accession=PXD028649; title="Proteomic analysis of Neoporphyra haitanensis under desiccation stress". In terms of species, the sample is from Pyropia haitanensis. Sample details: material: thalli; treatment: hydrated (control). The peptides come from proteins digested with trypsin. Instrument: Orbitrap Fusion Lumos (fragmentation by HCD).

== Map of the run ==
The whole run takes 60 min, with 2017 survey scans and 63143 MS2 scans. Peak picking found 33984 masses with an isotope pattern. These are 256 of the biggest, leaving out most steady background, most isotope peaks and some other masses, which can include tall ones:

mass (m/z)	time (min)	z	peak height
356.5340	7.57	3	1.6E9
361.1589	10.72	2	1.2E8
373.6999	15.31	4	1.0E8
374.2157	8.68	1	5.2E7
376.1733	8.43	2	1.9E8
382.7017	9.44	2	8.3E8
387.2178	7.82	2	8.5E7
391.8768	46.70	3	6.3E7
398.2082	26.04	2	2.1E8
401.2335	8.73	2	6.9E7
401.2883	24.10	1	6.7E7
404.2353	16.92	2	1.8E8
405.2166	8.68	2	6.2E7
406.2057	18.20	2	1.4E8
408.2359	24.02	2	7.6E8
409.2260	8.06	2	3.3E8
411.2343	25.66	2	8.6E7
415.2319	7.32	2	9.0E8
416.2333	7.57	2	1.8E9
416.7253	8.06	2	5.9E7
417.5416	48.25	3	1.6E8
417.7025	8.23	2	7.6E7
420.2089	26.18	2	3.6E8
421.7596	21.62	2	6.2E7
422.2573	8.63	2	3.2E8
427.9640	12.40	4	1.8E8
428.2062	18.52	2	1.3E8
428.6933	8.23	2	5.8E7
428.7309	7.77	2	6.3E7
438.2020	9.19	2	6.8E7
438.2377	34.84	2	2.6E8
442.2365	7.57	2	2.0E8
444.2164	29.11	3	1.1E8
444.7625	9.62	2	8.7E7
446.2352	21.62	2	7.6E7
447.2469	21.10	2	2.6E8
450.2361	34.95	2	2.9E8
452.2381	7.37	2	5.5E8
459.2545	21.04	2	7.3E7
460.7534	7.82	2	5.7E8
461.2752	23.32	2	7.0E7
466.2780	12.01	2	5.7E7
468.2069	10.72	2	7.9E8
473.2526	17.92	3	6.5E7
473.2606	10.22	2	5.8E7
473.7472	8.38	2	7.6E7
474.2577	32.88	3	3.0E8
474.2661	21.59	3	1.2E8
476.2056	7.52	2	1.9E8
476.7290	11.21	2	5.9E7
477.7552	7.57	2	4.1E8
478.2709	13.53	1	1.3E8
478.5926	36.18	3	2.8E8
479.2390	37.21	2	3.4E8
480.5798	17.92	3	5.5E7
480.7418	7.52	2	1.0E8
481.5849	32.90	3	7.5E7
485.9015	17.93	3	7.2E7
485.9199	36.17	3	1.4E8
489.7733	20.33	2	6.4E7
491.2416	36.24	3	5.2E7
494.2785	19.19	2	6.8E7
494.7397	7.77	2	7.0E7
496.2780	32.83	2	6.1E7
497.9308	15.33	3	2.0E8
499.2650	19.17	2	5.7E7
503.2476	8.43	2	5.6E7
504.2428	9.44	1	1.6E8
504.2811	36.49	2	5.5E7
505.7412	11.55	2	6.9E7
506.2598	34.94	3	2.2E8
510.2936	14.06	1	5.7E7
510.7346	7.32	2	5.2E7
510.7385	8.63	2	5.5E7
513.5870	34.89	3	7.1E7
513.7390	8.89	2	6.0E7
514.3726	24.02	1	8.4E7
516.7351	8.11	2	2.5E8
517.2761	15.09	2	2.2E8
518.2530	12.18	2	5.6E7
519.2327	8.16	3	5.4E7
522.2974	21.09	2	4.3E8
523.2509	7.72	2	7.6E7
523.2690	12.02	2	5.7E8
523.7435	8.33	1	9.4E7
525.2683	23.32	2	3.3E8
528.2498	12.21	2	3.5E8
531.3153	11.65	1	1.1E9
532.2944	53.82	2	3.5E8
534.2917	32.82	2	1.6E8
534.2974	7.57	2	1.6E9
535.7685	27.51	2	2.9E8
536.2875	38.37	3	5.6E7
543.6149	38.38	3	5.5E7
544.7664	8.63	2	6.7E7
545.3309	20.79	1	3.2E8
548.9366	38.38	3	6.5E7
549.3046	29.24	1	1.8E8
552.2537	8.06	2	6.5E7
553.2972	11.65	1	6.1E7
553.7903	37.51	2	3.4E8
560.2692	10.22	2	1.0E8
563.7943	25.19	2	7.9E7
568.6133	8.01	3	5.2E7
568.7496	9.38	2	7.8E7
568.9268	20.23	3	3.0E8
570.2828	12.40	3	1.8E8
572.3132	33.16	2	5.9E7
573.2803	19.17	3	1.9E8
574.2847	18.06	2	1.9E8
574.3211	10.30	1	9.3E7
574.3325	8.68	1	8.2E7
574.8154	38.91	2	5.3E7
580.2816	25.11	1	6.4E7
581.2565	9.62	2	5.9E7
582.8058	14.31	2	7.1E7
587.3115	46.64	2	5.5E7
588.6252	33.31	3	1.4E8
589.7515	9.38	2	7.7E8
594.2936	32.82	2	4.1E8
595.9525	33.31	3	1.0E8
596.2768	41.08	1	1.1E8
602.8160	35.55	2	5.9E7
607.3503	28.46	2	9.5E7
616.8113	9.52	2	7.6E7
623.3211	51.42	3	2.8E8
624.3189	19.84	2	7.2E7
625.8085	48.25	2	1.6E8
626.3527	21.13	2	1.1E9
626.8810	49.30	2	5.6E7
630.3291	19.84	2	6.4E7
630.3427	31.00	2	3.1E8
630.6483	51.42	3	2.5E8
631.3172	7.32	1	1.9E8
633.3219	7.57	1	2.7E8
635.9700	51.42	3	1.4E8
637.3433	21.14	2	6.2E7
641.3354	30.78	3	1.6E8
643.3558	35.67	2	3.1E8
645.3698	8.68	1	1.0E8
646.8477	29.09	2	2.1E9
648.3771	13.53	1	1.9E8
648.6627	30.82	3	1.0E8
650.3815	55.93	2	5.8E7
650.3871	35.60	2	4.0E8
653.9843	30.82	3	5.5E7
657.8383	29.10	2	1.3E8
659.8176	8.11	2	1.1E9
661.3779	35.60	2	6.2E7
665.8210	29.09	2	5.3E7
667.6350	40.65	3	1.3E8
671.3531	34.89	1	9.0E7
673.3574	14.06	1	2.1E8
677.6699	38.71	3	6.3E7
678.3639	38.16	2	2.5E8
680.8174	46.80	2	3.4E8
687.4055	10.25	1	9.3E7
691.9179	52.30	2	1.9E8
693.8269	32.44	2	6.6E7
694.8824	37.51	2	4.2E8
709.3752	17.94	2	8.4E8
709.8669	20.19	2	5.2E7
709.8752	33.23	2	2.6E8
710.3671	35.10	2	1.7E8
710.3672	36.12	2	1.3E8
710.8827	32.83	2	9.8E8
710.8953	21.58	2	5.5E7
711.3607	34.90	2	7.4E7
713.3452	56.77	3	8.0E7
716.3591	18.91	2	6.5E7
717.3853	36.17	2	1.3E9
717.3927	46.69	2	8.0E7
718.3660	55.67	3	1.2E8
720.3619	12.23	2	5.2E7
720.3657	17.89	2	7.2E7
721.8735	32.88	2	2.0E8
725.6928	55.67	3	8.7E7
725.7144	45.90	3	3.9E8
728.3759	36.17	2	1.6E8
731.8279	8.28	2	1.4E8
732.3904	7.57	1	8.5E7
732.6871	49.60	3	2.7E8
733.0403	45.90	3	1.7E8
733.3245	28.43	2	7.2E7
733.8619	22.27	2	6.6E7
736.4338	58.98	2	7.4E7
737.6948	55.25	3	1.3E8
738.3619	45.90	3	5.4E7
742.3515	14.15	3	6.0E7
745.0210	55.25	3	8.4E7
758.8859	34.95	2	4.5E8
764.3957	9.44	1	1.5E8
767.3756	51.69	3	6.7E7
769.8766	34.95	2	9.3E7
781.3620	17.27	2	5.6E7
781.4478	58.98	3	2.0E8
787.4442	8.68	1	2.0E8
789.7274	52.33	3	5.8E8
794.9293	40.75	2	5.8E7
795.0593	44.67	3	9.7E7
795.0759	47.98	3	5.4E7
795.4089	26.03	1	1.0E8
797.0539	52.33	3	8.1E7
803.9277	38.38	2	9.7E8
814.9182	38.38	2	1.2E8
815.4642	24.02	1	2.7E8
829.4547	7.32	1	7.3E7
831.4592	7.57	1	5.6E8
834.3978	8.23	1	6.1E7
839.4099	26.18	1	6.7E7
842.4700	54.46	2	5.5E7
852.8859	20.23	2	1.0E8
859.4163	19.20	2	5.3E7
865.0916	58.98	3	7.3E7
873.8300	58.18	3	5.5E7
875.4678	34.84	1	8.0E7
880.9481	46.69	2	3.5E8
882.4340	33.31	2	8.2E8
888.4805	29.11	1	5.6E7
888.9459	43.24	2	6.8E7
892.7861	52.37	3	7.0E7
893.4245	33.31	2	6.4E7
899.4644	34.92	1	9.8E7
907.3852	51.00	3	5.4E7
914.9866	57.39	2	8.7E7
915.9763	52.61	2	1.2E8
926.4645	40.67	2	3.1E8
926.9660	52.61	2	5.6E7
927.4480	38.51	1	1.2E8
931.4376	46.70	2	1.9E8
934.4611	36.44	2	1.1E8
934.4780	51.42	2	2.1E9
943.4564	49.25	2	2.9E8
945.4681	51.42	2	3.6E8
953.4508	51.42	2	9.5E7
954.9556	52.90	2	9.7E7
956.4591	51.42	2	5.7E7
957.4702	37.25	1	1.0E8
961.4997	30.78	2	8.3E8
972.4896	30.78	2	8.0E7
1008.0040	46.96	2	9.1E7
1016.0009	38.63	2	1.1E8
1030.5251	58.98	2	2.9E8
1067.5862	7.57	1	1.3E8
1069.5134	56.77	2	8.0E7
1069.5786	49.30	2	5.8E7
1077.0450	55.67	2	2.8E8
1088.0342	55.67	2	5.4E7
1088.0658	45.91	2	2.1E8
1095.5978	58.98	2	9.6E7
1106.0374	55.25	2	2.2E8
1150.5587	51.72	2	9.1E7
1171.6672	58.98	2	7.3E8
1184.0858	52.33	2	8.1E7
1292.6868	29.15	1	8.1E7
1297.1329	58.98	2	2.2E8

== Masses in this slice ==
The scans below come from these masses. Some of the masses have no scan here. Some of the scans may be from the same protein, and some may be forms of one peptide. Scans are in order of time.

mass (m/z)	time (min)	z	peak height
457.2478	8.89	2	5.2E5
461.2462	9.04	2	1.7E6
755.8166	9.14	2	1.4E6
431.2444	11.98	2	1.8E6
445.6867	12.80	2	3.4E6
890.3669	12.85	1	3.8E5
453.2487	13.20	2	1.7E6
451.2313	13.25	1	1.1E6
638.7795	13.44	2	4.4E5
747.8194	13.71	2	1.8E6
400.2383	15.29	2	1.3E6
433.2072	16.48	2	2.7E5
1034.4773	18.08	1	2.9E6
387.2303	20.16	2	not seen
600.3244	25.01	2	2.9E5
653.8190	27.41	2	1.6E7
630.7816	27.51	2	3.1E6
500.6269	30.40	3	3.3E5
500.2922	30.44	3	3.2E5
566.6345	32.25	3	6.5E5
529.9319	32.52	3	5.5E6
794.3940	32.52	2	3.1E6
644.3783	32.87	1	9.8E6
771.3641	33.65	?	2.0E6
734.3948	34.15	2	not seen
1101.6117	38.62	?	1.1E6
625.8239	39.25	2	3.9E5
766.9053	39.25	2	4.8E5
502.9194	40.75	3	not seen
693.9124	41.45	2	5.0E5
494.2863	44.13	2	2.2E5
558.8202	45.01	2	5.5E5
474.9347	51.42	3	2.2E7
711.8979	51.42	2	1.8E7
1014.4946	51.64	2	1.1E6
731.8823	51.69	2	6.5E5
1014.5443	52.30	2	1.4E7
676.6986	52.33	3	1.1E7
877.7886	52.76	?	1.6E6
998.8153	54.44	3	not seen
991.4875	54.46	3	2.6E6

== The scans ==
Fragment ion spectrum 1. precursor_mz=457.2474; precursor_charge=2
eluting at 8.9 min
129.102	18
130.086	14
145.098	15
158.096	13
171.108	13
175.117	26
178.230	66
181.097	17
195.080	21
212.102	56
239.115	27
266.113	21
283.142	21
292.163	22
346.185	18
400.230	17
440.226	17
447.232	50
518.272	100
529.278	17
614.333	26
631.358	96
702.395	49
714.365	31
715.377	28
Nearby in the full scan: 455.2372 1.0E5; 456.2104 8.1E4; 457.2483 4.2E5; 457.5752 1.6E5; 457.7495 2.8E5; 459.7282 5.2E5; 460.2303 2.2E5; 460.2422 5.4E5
Matched peaks:
y1-NH3 158.096
y1 175.117
b2-NH3 195.080
b2 212.102
b3-NH3 266.113
b3 283.142
y4 346.185
y9++ 400.230
y5 447.232
y6 518.272
y7-NH3 614.333
y7 631.358
y8 702.395
Sequences that fit:
#1 NPALATGGGR - very strong, 99%
Source protein: Uncharacterized protein (I4F81_007210, A0ACC3C4I3, Pyropia yezoensis)

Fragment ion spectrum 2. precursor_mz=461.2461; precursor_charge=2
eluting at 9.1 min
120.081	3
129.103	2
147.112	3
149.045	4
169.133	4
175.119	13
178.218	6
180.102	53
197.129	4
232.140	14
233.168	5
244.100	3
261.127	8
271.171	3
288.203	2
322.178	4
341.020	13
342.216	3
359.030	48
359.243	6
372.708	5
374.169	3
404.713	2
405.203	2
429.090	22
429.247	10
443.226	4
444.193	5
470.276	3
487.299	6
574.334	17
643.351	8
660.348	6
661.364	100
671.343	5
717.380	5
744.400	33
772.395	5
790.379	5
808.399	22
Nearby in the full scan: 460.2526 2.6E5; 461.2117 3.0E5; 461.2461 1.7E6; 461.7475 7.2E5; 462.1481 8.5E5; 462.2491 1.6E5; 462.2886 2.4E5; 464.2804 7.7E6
Matched peaks:
y1 175.119
b2-CH4SO 197.129
b2 261.127
y2 288.203
y6-H2O++ 322.178
y3-NH3 342.216
y3 359.243
SSQA internal 374.169
precursor-CH4SO++ 429.247
y4-NH3 470.276
y4 487.299
y5 574.334
y6-H2O 643.351
y6 661.364
y7-CH4SO 744.400
y7 808.399
Sequences that fit:
#1 IM(ox)SSQALR - very strong, 99%
Source protein: Heat shock protein 90-2 (W0IAD1, Pyropia haitanensis)

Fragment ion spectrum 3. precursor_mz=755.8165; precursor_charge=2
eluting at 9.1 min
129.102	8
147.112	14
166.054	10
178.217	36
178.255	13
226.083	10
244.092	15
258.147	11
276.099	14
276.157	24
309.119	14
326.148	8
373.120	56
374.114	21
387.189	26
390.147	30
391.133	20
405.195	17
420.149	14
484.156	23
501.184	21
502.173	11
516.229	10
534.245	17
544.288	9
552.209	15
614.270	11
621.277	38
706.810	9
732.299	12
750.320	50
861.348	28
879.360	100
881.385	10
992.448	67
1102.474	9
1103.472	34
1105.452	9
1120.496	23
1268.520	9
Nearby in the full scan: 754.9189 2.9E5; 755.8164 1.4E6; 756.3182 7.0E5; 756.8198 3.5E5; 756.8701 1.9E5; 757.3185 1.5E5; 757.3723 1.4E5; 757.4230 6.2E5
Matched peaks:
y1-H2O 129.102
y1 147.112
b2-H2O 226.083
b2 244.092
y2-H2O 258.147
y2 276.157
b3-H2O 373.120
y3-H2O 387.189
NM(ox)Q internal 390.147
b3 391.133
y3 405.195
b4-H2O 501.184
y4-H2O 516.229
y4 534.245
b5-H2O 614.270
y5 621.277
y6-H2O 732.299
y6 750.320
y7-H2O 861.348
y7 879.360
y8 992.448
y9-H2O 1102.474
y9-NH3 1103.472
y9 1120.496
Sequences that fit:
#1 ENM(ox)QLEESEEEK - very strong, 99%
Source protein: Heat shock protein 90-2 (W0IAD1, Pyropia haitanensis)

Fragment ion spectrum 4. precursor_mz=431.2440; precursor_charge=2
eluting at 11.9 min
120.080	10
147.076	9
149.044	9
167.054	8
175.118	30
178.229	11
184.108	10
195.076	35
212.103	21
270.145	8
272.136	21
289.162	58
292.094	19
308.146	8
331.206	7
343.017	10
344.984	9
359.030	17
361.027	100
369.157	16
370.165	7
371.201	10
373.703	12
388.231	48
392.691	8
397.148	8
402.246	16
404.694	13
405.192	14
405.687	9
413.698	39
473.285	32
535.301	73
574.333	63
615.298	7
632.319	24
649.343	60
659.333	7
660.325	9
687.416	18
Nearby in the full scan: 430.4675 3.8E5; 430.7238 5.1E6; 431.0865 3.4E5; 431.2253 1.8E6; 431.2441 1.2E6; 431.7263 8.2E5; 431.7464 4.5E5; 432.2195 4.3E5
Matched peaks:
a2 147.076
y1 175.118
b3-H2O 270.145
y3 331.206
y4 402.246
y5 473.285
y6 574.333
y7 687.416
Sequences that fit:
#1 SSLTAAGVR - very strong, 98%
Source protein: Uncharacterized protein (I4F81_011733, A0ACC3CG36, Pyropia yezoensis)

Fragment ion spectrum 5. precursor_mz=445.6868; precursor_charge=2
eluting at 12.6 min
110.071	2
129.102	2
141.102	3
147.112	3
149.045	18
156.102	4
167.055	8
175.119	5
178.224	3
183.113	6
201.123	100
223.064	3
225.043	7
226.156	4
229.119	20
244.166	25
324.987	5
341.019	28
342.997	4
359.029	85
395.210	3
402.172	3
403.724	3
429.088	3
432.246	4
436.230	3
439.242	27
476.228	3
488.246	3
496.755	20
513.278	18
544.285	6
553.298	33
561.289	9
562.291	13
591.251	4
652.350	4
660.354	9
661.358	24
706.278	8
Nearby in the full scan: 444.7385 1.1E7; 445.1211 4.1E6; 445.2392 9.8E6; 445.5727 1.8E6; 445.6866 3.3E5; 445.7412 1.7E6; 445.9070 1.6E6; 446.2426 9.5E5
Matched peaks:
y1 175.119
y6++ 402.172
y3 476.228
y4 591.251
y5 706.278
Sequences that fit:
#1 SPDDWDR - strong, 90%
Source protein: Photosystem II reaction center Psb28 protein (psb28, Q1XDE0, Pyropia yezoensis)

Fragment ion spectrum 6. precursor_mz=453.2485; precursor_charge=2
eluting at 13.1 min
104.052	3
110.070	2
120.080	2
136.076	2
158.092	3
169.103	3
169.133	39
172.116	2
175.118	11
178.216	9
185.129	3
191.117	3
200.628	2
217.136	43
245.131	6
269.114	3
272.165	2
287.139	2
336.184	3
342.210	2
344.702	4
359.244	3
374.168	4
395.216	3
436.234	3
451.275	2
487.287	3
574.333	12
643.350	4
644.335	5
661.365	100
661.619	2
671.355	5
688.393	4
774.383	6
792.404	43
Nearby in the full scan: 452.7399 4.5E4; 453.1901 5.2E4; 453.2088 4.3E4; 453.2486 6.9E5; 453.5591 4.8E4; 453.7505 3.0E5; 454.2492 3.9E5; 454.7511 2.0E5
Relative to scan 2, the neutral mass is about 16.00 Da lighter. Shared peaks include scan 2's y1, y3, y5 and y6. Moved by the same mass: scan 2's b2 to 245.131, y7 to 792.404.
Matched peaks:
M immonium 104.052
y1-NH3 158.092
y1 175.118
AL internal 185.129
a2 217.136
b2 245.131
y3-NH3 342.210
y3 359.244
SSQA internal 374.168
y5 574.333
y6-H2O 643.350
y6-NH3 644.335
y6 661.365
y7-H2O 774.383
y7 792.404
Sequences that fit:
#1 IMSSQALR - very strong, 98%
Source protein: Heat shock protein 90-2 (W0IAD1, Pyropia haitanensis)

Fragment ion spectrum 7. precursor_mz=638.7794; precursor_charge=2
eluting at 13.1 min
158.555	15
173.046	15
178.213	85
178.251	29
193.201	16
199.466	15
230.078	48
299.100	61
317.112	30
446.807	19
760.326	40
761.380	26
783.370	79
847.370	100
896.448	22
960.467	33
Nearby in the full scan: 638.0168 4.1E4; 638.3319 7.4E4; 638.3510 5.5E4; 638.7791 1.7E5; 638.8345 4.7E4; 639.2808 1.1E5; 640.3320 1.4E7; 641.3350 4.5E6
Matched peaks:
b2 230.078
b3-H2O 299.100
b3 317.112
y6 760.326
y7 847.370
y8-CH4SO 896.448
Sequences that fit:
#1 DNSLSTYM(ox)SSR - strong, 90%
Source protein: Heat shock protein 90-2 (W0IAD1, Pyropia haitanensis)

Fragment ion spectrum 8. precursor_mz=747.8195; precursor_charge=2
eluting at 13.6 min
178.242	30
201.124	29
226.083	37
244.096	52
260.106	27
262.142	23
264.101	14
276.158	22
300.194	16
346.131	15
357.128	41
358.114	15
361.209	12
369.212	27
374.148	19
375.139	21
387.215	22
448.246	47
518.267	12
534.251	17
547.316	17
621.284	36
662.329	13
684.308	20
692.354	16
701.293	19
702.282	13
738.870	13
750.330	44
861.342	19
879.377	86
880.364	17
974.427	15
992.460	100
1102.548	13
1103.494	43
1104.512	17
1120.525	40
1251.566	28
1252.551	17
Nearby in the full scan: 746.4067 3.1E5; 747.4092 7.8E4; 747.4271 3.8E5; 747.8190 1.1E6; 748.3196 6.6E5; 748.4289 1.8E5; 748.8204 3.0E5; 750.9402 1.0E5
Relative to scan 3, the neutral mass is about 15.99 Da lighter. The peaks in common include that scan's b2, y2, y4, y5, y6, y7 and y8. Moved by the same mass: that scan's b3 to 375.139.
Matched peaks:
b2-H2O 226.083
b2 244.096
y2 276.158
EES internal 346.131
b3-H2O 357.128
b3-NH3 358.114
b3 375.139
y4 534.251
y5 621.284
y6 750.330
y7 879.377
y8 992.460
y9-NH3 1103.494
y9 1120.525
y10 1251.566
Sequences that fit:
#1 ENMQLEESEEEK - very strong, 99%
Source protein: Heat shock protein 90-2 (W0IAD1, Pyropia haitanensis)

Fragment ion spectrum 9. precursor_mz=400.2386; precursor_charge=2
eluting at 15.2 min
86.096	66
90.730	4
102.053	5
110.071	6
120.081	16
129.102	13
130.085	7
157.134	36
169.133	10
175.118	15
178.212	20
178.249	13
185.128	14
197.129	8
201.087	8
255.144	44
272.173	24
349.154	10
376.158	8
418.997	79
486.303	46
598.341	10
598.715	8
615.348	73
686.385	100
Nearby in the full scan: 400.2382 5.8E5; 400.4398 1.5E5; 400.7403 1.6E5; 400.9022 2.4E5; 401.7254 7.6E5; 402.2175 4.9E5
Matched peaks:
L/I immonium 86.096
a2 157.134
y1 175.118
b2 185.128
AE internal 201.087
y2-NH3 255.144
y2 272.173
y4 486.303
y5 615.348
y6 686.385
Sequences that fit:
#1 IAETLPR - very strong, 99%
Source protein: Uncharacterized protein (I4F81_011733, A0ACC3CG36, Pyropia yezoensis)

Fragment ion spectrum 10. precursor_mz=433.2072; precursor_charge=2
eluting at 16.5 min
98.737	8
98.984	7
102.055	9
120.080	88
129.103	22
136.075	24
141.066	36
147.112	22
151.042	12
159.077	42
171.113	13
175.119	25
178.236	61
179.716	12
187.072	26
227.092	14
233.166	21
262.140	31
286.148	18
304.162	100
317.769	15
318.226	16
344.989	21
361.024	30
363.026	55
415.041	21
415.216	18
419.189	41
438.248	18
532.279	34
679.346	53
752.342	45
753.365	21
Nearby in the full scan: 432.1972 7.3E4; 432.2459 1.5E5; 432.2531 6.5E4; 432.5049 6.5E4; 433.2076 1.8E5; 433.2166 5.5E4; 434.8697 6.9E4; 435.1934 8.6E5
Matched peaks:
E immonium 102.055
F immonium 120.080
a2 159.077
y1 175.119
b2 187.072
y2-H2O 286.148
y2 304.162
y3 419.189
y4 532.279
y5 679.346
Sequences that fit:
#1 GEFIDER - strong, 90%
Source protein: Uncharacterized protein (I4F81_012620, A0ACC3CJ77, Pyropia yezoensis)

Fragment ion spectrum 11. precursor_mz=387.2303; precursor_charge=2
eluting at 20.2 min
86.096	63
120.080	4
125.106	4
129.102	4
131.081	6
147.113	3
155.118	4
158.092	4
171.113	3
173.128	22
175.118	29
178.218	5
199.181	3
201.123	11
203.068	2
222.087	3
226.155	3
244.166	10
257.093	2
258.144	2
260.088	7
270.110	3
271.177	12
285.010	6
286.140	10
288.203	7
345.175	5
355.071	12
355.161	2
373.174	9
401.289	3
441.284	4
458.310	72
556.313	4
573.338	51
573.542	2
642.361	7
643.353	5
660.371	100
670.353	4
Matched peaks:
L/I immonium 86.096
y1-NH3 158.092
GL internal 171.113
a2 173.128
y1 175.118
b2 201.123
SD internal 203.068
SDG internal 260.088
y2-NH3 271.177
DGL internal 286.140
y2 288.203
b4-H2O 355.161
b4 373.174
y3 401.289
y4-NH3 441.284
y4 458.310
y5-NH3 556.313
y5 573.338
y6-H2O 642.361
y6 660.371
Sequences that fit:
#1 LSDGLIR - very strong, 99%
Source protein: Uncharacterized protein (I4F81_000591, A0ACC3BJJ8, Pyropia yezoensis)

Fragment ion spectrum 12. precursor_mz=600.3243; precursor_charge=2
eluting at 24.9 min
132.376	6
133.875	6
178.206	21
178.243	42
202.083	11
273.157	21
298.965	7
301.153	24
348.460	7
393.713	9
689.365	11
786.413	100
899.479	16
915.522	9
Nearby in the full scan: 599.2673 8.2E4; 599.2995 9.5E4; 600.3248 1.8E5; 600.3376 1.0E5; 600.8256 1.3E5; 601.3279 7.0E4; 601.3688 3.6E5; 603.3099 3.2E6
Matched peaks:
b3 202.083
a4 273.157
b4 301.153
y8++ 393.713
y7 689.365
y8 786.413
y9 899.479
Sequences that fit:
#1 SGGVLPAAVDSAR - strong, 90%
Source protein: Uncharacterized protein (I4F81_010520, A0ACC3CDX2, Pyropia yezoensis)

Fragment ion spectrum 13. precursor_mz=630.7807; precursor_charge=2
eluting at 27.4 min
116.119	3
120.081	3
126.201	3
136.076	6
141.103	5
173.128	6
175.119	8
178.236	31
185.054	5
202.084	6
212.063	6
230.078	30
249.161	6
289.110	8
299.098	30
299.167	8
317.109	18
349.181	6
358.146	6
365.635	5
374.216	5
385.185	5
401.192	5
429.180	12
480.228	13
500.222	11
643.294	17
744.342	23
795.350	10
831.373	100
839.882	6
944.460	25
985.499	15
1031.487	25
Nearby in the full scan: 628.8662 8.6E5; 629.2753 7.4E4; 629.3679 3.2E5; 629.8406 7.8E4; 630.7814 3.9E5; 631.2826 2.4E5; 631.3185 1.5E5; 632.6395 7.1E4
Compared with scan 7, this peptide measures about 16.00 Da lighter. Recurring here: that scan's b2 and b3. Shifted by that mass: scan 7's y6 to 744.342, y7 to 831.373.
Matched peaks:
Y immonium 136.076
y1 175.119
a2 202.084
b2-H2O 212.063
b2 230.078
a3 289.110
b3-H2O 299.098
b3 317.109
y3 349.181
y4 480.228
y5 643.294
y6 744.342
y7 831.373
y8 944.460
y9 1031.487
Sequences that fit:
#1 DNSLSTYMSSR - very strong, 99%
Source protein: Heat shock protein 90-2 (W0IAD1, Pyropia haitanensis)

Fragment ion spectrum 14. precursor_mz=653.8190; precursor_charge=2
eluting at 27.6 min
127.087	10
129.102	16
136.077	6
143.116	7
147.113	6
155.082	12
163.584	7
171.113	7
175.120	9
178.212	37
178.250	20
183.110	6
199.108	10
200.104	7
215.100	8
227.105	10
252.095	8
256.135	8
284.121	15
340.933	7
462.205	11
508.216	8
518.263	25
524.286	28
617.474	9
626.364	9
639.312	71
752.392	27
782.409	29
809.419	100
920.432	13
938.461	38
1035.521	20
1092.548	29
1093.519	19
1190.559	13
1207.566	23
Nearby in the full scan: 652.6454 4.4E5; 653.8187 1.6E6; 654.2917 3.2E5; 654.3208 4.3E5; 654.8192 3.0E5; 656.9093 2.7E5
Matched peaks:
GP-CO internal 127.087
Y immonium 136.077
GP internal 155.082
GI internal 171.113
y1 175.120
PE-CO internal 199.108
b2 215.100
PE internal 227.105
y9++ 518.263
y4 524.286
y5 639.312
y6 752.392
y7 809.419
y8 938.461
y9 1035.521
y10 1092.548
y11 1207.566
Sequences that fit:
#1 VDGPEGIDSVYR - very strong, 99%
Source protein: Uncharacterized protein (I4F81_000591, A0ACC3BJJ8, Pyropia yezoensis)

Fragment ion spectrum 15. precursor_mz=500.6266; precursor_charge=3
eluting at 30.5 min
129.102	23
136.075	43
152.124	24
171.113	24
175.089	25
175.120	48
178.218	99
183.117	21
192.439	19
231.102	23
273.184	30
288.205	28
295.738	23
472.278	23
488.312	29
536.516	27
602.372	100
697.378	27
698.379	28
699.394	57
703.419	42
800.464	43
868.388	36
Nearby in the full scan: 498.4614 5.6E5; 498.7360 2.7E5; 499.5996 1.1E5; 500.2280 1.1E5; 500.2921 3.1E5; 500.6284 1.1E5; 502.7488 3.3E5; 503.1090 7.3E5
Matched peaks:
y1 175.120
y2 288.205
b4 472.278
y4 488.312
y5 602.372
b6 699.394
y6 703.419
y7 800.464
Sequences that fit:
#1 KTLEINPTNSIIR selected as M+1 - very strong, 99%
Source protein: Heat shock protein 90-2 (W0IAD1, Pyropia haitanensis)

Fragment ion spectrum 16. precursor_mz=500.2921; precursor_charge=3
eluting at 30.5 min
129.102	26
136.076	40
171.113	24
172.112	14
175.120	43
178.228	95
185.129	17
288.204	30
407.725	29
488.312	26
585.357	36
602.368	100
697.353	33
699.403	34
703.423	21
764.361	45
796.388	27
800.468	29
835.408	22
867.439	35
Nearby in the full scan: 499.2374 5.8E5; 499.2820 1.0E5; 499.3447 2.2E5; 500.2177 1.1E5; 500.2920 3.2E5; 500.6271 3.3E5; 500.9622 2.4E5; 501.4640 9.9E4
Matched peaks:
y1 175.120
y2 288.204
y4 488.312
b5 585.357
y5 602.368
b6 699.403
y6 703.423
y7 800.468
Sequences that fit:
#1 KTLEINPTNSIIR - very strong, 99%
Source protein: Heat shock protein 90-2 (W0IAD1, Pyropia haitanensis)

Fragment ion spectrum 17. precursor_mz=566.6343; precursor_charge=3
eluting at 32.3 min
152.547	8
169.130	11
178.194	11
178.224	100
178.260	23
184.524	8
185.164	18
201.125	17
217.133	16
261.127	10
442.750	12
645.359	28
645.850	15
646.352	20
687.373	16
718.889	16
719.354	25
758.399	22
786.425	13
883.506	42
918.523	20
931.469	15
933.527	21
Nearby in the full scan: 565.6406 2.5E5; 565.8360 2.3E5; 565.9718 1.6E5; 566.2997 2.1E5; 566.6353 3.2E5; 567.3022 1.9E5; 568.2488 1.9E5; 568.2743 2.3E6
Matched peaks:
b2 261.127
y12++ 645.359
y6 687.373
y13++ 718.889
y14-H2O++ 758.399
y8 883.506
Sequences that fit:
#1 YPFPATHPVAAELQR selected as M+1 - strong, 90%
Source protein: Uncharacterized protein (I4F81_000560, A0ACC3BKB8, Pyropia yezoensis)

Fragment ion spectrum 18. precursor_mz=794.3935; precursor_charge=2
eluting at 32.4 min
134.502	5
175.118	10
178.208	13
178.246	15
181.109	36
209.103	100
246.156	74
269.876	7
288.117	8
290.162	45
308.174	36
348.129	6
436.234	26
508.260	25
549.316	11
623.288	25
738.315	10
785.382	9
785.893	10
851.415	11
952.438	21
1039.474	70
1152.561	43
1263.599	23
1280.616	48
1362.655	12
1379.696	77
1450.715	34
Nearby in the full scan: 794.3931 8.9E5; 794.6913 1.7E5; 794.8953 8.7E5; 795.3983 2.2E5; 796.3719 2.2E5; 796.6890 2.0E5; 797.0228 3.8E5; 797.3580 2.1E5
Matched peaks:
y1 175.118
a2 181.109
b2 209.103
y2 246.156
b3-H2O 290.162
b3 308.174
b4 436.234
y4 508.260
b5 549.316
y5 623.288
y6 738.315
precursor-H2O++ 785.382
precursor-NH3++ 785.893
y8 952.438
y9 1039.474
y10 1152.561
y11-NH3 1263.599
y11 1280.616
y12-NH3 1362.655
y12 1379.696
y13 1450.715
Sequences that fit:
#1 HAVQLSTIDDFDAR - very strong, 99%
Source protein: Uncharacterized protein (I4F81_000591, A0ACC3BJJ8, Pyropia yezoensis)

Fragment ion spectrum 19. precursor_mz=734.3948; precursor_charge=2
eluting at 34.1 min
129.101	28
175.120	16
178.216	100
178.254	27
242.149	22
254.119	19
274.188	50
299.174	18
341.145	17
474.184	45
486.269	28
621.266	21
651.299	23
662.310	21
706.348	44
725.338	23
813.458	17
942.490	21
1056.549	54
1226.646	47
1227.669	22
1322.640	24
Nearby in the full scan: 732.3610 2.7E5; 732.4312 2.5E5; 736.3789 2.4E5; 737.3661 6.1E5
Matched peaks:
y1 175.120
b2 242.149
y2 274.188
b3 299.174
y4 486.269
y7 813.458
y8 942.490
y9 1056.549
y11 1226.646
Sequences that fit:
#1 IQGINEEVVPDVR - very strong, 99%
Source protein: Photosystem II reaction center Psb28 protein (psb28, Q1XDE0, Pyropia yezoensis)

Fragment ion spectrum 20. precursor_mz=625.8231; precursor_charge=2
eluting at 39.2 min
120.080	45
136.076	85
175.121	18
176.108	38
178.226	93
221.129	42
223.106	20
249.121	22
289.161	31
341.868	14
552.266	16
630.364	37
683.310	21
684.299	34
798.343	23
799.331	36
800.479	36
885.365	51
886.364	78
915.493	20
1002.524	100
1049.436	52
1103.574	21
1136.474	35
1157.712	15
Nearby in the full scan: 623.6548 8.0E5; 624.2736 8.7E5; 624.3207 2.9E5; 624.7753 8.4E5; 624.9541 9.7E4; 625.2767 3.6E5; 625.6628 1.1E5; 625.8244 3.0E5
Matched peaks:
F immonium 120.080
y1 175.121
a2 221.129
b2 249.121
y5 630.364
y8 915.493
y9 1002.524
y10 1103.574
Sequences that fit:
#1 FTSDGIENVLR - strong, 95%
Source protein: Uncharacterized protein (I4F81_007210, A0ACC3C4I3, Pyropia yezoensis)

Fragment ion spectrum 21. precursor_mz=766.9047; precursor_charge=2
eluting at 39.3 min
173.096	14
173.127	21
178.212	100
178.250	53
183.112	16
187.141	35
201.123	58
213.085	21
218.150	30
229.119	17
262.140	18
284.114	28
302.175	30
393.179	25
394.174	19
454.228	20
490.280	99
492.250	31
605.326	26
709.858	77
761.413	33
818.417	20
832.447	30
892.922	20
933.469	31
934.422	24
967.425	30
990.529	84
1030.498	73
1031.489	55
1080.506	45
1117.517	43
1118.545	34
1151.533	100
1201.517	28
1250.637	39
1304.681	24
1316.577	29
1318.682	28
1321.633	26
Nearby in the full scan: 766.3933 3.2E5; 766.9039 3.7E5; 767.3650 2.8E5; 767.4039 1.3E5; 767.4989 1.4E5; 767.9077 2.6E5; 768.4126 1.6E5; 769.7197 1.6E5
Matched peaks:
a2 201.123
b2 229.119
y2 262.140
y3 393.179
y4 492.250
y5 605.326
y7 761.413
y8 832.447
y10 990.529
y14 1304.681
Sequences that fit:
#1 EVGSGLGTAGVIVMDK - very strong, 99%
Source protein: Uncharacterized protein (I4F81_012620, A0ACC3CJ77, Pyropia yezoensis)

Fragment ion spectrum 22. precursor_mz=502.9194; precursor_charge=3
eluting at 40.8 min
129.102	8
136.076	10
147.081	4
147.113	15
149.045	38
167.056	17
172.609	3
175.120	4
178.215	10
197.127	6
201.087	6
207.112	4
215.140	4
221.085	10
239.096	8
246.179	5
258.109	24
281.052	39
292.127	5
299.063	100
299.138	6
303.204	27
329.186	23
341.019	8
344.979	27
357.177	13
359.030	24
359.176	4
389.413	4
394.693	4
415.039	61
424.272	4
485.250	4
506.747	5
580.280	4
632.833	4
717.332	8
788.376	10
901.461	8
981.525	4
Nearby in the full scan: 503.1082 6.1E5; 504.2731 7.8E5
Matched peaks:
Y immonium 136.076
y1 175.120
a2 215.140
y5++ 359.176
y6++ 394.693
y8-NH3++ 506.747
y4 580.280
y5 717.332
y6 788.376
y7 901.461
Sequences that fit:
#1 ELAYQIAHEFER selected as M+1 - moderate, 75%
Source protein: Uncharacterized protein (I4F81_010297, A0ACC3CC94, Pyropia yezoensis), if the peptide is right

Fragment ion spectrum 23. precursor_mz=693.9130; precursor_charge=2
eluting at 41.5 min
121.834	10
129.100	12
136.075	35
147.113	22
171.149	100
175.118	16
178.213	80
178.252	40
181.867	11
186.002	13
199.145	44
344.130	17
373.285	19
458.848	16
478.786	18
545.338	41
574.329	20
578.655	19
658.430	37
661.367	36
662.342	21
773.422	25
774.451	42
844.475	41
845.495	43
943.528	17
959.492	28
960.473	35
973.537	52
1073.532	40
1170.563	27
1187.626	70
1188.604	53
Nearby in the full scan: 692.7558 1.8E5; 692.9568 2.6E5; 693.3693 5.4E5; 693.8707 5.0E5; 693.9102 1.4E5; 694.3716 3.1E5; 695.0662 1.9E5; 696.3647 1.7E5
Matched peaks:
a2 171.149
y1 175.118
b2 199.145
y6 574.329
y7 661.367
y8 774.451
y9 845.495
y10 973.537
Sequences that fit:
#1 VVTIQALSGTGALR selected as M+1 - very strong, 99%
Source protein: Uncharacterized protein (I4F81_000181, A0ACC3BI44, Pyropia yezoensis)

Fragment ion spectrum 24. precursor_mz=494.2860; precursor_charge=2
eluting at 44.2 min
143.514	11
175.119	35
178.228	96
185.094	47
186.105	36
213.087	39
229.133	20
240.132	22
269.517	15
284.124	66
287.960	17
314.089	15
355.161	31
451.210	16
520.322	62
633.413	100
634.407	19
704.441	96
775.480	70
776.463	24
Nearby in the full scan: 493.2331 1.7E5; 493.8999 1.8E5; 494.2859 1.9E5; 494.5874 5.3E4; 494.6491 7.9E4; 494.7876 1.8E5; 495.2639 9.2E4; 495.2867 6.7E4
Matched peaks:
y1 175.119
a2 185.094
b2 213.087
PAA internal 240.132
b3 284.124
b4 355.161
y4 520.322
y5 633.413
y6 704.441
y7 775.480
Sequences that fit:
#1 DPAALFVVR - very strong, 99%
Source protein: Uncharacterized protein (I4F81_010520, A0ACC3CDX2, Pyropia yezoensis)

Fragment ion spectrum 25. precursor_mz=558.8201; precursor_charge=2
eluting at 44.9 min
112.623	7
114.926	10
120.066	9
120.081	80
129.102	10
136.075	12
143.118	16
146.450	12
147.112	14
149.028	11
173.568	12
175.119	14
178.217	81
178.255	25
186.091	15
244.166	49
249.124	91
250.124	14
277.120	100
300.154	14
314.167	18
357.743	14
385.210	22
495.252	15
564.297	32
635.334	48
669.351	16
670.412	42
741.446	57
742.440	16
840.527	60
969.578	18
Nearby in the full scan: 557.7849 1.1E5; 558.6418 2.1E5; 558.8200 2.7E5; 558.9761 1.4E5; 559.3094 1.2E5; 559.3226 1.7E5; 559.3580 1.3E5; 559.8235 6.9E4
Matched peaks:
F immonium 120.081
y1-H2O 129.102
y1 147.112
y2 244.166
a2 249.124
b2 277.120
EVA internal 300.154
AIAE internal 385.210
y6 670.412
y7 741.446
y8 840.527
y9 969.578
Sequences that fit:
#1 FEVAIAELPK - strong, 95%
Source protein: Uncharacterized protein (I4F81_010297, A0ACC3CC94, Pyropia yezoensis)

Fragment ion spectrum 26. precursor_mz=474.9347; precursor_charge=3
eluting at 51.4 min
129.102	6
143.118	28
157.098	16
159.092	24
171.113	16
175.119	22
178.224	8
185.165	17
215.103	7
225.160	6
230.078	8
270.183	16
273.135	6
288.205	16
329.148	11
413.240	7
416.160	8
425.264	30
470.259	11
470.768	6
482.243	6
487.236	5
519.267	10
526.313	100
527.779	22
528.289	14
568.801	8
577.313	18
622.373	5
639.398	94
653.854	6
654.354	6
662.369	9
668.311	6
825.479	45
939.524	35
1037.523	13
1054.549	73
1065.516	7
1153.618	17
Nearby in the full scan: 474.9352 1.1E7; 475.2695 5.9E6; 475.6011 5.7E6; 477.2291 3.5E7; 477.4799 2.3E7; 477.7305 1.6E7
Matched peaks:
a2 129.102
GL-CO internal 143.118
b2 157.098
W immonium 159.092
GL internal 171.113
y1 175.119
VD internal 215.103
DN internal 230.078
b3 270.183
y2 288.205
VDN internal 329.148
y6++ 413.240
DNW internal 416.160
y3 425.264
y8-NH3++ 519.267
y4 526.313
y8++ 527.779
y9-NH3++ 568.801
y9++ 577.313
y5-NH3 622.373
y5 639.398
y11-NH3++ 653.854
y11-NH3++ 13C 654.354
y11++ 662.369
y6 825.479
y7 939.524
y8-NH3 1037.523
y8 1054.549
y9 1153.618
Sequences that fit:
#1 VGLVDNWLTHIR - very strong, 99%
Source protein: Uncharacterized protein (I4F81_000591, A0ACC3BJJ8, Pyropia yezoensis)

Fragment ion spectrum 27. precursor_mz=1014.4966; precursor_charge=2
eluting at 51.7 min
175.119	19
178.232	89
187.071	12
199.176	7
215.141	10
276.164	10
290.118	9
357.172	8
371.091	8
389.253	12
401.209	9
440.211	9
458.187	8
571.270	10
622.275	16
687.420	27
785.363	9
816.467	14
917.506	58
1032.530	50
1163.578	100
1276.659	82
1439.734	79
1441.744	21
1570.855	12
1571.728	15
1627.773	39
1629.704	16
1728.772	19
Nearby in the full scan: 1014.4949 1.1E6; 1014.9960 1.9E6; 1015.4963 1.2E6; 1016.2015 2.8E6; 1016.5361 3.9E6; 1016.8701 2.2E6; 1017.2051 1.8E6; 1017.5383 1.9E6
Matched peaks:
y1 175.119
b2 187.071
IT internal 215.141
y2 276.164
TGM internal 290.118
y3 389.253
b4 401.209
b5-H2O 440.211
y6 687.420
y7 816.467
y8 917.506
y9 1032.530
y10 1163.578
y11 1276.659
y12 1439.734
y14 1627.773
Sequences that fit:
#1 GEITGMYLMDTEGQIITR - very strong, 99%
Source protein: Photosystem II reaction center Psb28 protein (psb28, Q1XDE0, Pyropia yezoensis)

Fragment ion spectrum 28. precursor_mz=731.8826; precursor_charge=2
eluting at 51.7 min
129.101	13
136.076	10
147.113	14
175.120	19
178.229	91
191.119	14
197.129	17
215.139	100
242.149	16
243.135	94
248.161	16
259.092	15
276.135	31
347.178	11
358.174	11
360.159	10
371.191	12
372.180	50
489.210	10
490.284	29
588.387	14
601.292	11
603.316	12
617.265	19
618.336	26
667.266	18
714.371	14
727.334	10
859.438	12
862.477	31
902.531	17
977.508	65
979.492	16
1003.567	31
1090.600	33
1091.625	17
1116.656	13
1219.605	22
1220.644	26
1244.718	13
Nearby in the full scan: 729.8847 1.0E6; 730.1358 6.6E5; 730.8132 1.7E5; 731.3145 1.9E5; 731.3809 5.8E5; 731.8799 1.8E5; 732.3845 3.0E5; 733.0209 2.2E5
Matched peaks:
y1-H2O 129.101
y1 147.113
a2 215.139
LQ internal 242.149
b2 243.135
y2 248.161
EE internal 259.092
IDM internal 360.159
LQE internal 371.191
b3 372.180
y4 490.284
y5 618.336
y7 862.477
y8 977.508
y9 1090.600
y10 1219.605
Sequences that fit:
#1 LEEIDMLQEITK selected as M+1 - very strong, 99%
Source protein: Uncharacterized protein (I4F81_012620, A0ACC3CJ77, Pyropia yezoensis)

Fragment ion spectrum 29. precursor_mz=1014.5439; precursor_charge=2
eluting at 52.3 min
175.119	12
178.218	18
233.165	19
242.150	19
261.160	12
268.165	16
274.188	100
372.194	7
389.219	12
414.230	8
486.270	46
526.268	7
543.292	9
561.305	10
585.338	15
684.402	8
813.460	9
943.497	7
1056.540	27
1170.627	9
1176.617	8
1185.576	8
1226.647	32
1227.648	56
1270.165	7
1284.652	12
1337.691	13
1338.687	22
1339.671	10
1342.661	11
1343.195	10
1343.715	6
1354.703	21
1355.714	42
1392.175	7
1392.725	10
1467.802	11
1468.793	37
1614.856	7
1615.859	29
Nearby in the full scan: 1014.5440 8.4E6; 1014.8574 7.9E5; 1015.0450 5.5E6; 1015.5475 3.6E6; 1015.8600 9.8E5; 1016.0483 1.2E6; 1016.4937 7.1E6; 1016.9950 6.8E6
Compared with scan 19, the neutral mass is about 560.30 Da heavier. The peaks in common include scan 19's y1, y2, y4, y7, y9 and y11.
Matched peaks:
y1 175.119
FI-CO internal 233.165
IQ internal 242.150
FI internal 261.160
b3-H2O 268.165
y2 274.188
y3-NH3 372.194
y3 389.219
b4 414.230
y4 486.270
b5-H2O 543.292
b5 561.305
y5 585.338
y6 684.402
y7 813.460
y9 1056.540
y11 1226.647
y12-NH3 1337.691
y12 1354.703
y13 1467.802
y14 1614.856
Sequences that fit:
#1 ATIQFIQGINEEVVPDVR - very strong, 99%
Source protein: Photosystem II reaction center Psb28 protein (psb28, Q1XDE0, Pyropia yezoensis)

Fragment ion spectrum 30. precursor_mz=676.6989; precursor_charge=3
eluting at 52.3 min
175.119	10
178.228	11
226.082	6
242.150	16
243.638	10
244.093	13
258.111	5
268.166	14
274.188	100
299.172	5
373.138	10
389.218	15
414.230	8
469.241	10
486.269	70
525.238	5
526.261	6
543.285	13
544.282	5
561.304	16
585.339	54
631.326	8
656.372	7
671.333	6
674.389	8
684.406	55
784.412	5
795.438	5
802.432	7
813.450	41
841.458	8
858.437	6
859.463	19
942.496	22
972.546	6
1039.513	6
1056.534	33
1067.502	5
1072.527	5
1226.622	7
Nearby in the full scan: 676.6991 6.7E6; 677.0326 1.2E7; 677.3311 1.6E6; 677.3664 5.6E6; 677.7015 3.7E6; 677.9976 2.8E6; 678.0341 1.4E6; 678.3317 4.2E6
The same neutral mass as scan 29, in a different charge state and at about the same time. Recurring here: that scan's y2, y3, y4, y5, y6, y7, y9 and y11.
Matched peaks:
y1 175.119
NE-H2O internal 226.082
IQ internal 242.150
y4++ 243.638
NE internal 244.093
b3-H2O 268.166
y2 274.188
IQG internal 299.172
NEE internal 373.138
y3 389.218
b4 414.230
y4-NH3 469.241
y4 486.269
b5-H2O 543.285
b5-NH3 544.282
b5 561.304
y5 585.339
b6-H2O 656.372
b6 674.389
y6 684.406
y7-H2O 795.438
b7 802.432
y7 813.450
b8-H2O 841.458
b8 859.463
y8 942.496
b9 972.546
y9-NH3 1039.513
y9 1056.534
y11 1226.622
Sequences that fit:
#1 ATIQFIQGINEEVVPDVR - very strong, 99%
Source protein: Photosystem II reaction center Psb28 protein (psb28, Q1XDE0, Pyropia yezoensis)

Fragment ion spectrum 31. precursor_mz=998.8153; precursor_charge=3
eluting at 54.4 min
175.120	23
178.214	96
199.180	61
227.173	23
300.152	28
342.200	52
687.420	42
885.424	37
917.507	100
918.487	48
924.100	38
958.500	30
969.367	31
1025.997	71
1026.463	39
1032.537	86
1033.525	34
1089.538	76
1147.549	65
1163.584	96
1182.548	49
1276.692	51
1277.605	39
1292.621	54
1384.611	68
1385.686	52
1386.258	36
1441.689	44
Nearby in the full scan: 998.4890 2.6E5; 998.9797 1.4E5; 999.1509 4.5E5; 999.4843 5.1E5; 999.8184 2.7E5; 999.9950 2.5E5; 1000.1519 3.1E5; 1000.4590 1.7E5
Matched peaks:
y1 175.120
a2 199.180
b2 227.173
b3 342.200
y6 687.420
y8 917.507
y9 1032.537
y19++ 1089.538
y10 1163.584
y21++ 1182.548
y25++ 1384.611
Sequences that fit:
#1 ILDASMADKGEITGMYLMDTEGQIITR with a sodium ion in place of a proton (+21.982 Da); the site is not settled - weak, 40%
Source protein: Photosystem II reaction center Psb28 protein (psb28, Q1XDE0, Pyropia yezoensis), if the peptide is right

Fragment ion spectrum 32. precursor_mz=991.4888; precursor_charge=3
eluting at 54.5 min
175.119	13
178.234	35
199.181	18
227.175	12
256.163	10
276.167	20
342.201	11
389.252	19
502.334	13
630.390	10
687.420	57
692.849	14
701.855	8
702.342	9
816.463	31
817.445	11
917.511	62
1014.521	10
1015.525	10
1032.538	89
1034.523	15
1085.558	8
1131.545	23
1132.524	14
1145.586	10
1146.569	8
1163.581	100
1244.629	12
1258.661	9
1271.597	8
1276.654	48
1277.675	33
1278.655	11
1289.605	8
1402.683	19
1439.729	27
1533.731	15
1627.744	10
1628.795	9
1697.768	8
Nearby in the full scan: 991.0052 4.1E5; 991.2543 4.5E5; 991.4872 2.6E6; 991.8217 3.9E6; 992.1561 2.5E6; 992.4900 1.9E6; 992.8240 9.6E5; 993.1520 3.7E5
Compared with scan 27, the neutral mass is about 944.47 Da heavier. The peaks in common include scan 27's y3, y6, y7, y8, y9, y10, y11 and y12. Moved by the same mass: scan 27's b2 to 1131.545 (b11 here).
Matched peaks:
y1 175.119
a2 199.181
b2 227.175
y2 276.167
b3 342.201
y3 389.252
y4 502.334
y5 630.390
y6 687.420
b14-H2O++ 692.849
b14++ 701.855
b7 702.342
y7 816.463
y8 917.511
y9-H2O 1014.521
y9-NH3 1015.525
y9 1032.538
b11 1131.545
y10 1163.581
b12 1244.629
y11-H2O 1258.661
y23-H2O++ 1271.597
y11 1276.654
b14 1402.683
y12 1439.729
b15 1533.731
Sequences that fit:
#1 ILDASMADKGEITGMYLMDTEGQIITR - very strong, 99%
Source protein: Photosystem II reaction center Psb28 protein (psb28, Q1XDE0, Pyropia yezoensis)

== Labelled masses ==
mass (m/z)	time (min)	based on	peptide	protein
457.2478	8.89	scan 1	NPALATGGGR	Uncharacterized protein (A0ACC3C4I3)
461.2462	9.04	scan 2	IM(ox)SSQALR	Heat shock protein 90-2 (W0IAD1)
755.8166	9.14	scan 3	ENM(ox)QLEESEEEK	Heat shock protein 90-2 (W0IAD1)
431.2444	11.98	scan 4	SSLTAAGVR	Uncharacterized protein (A0ACC3CG36)
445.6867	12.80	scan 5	SPDDWDR	psb28
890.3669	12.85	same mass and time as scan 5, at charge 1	SPDDWDR	psb28
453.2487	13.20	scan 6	IMSSQALR	Heat shock protein 90-2 (W0IAD1)
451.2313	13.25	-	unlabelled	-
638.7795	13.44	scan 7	DNSLSTYM(ox)SSR	Heat shock protein 90-2 (W0IAD1)
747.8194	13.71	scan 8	ENMQLEESEEEK	Heat shock protein 90-2 (W0IAD1)
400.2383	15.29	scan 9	IAETLPR	Uncharacterized protein (A0ACC3CG36)
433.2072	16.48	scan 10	GEFIDER	Uncharacterized protein (A0ACC3CJ77)
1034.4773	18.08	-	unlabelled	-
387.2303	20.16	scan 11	LSDGLIR	Uncharacterized protein (A0ACC3BJJ8)
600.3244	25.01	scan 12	SGGVLPAAVDSAR	Uncharacterized protein (A0ACC3CDX2)
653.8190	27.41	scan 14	VDGPEGIDSVYR	Uncharacterized protein (A0ACC3BJJ8)
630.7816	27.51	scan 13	DNSLSTYMSSR	Heat shock protein 90-2 (W0IAD1)
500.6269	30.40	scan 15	KTLEINPTNSIIR selected as M+1	Heat shock protein 90-2 (W0IAD1)
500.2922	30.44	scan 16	KTLEINPTNSIIR	Heat shock protein 90-2 (W0IAD1)
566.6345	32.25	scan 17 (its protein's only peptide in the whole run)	YPFPATHPVAAELQR selected as M+1	Uncharacterized protein (A0ACC3BKB8) (rests on one peptide)
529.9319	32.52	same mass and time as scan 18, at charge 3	HAVQLSTIDDFDAR	Uncharacterized protein (A0ACC3BJJ8)
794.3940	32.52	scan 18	HAVQLSTIDDFDAR	Uncharacterized protein (A0ACC3BJJ8)
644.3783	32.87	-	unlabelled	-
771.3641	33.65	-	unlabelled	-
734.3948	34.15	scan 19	IQGINEEVVPDVR	psb28
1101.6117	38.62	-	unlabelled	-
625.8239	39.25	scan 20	FTSDGIENVLR	Uncharacterized protein (A0ACC3C4I3)
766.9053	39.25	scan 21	EVGSGLGTAGVIVMDK	Uncharacterized protein (A0ACC3CJ77)
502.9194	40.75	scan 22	ELAYQIAHEFER selected as M+1 (uncertain)	Uncharacterized protein (A0ACC3CC94), if the peptide is right
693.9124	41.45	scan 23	VVTIQALSGTGALR selected as M+1	Uncharacterized protein (A0ACC3BI44)
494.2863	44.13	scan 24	DPAALFVVR	Uncharacterized protein (A0ACC3CDX2)
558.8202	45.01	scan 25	FEVAIAELPK	Uncharacterized protein (A0ACC3CC94)
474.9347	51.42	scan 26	VGLVDNWLTHIR	Uncharacterized protein (A0ACC3BJJ8)
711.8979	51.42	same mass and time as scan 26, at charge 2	VGLVDNWLTHIR	Uncharacterized protein (A0ACC3BJJ8)
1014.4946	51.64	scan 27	GEITGMYLMDTEGQIITR	psb28
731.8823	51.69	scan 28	LEEIDMLQEITK selected as M+1	Uncharacterized protein (A0ACC3CJ77)
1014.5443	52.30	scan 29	ATIQFIQGINEEVVPDVR	psb28
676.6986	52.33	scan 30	ATIQFIQGINEEVVPDVR	psb28
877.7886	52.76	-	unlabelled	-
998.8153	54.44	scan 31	ILDASMADKGEITGMYLMDTEGQIITR, carrying a sodium ion in place of a proton (+21.982 Da) at an undetermined site (only a guess)	psb28, if the peptide is right
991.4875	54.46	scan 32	ILDASMADKGEITGMYLMDTEGQIITR	psb28

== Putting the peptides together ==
- Scans 1 and 20: 2 peptides of Uncharacterized protein (I4F81_007210, A0ACC3C4I3, Pyropia yezoensis). These scans cover residues 165-174 and 237-247 of its 305 residues.
- Scans 2, 3, 6, 7, 8, 13, 15 and 16: 4 peptides of Heat shock protein 90-2 (W0IAD1, Pyropia haitanensis). These scans cover residues 573-584 and 639-670 of its 760 residues.
- Scans 4 and 9: 2 peptides of Uncharacterized protein (I4F81_011733, A0ACC3CG36, Pyropia yezoensis). These scans cover residues 178-186 and 624-630 of its 651 residues.
- Scans 5, 19, 27, 29, 30 and 32: 5 peptides of Photosystem II reaction center Psb28 protein (psb28, Q1XDE0, Pyropia yezoensis). These scans cover residues 2-19, 40-66 and 88-94 of its 115 residues. Scan 31 may belong here too.
- Scans 10, 21 and 28: 3 peptides of Uncharacterized protein (I4F81_012620, A0ACC3CJ77, Pyropia yezoensis). These scans cover residues 200-206, 384-399 and 446-457 of its 520 residues.
- Scans 11, 14, 18 and 26: 4 peptides of Uncharacterized protein (I4F81_000591, A0ACC3BJJ8, Pyropia yezoensis). These scans cover residues 164-175, 181-194, 235-241 and 247-258 of its 274 residues.
- Scans 12 and 24: 2 peptides of Uncharacterized protein (I4F81_010520, A0ACC3CDX2, Pyropia yezoensis). These scans cover residues 370-382 and 872-880 of its 1063 residues.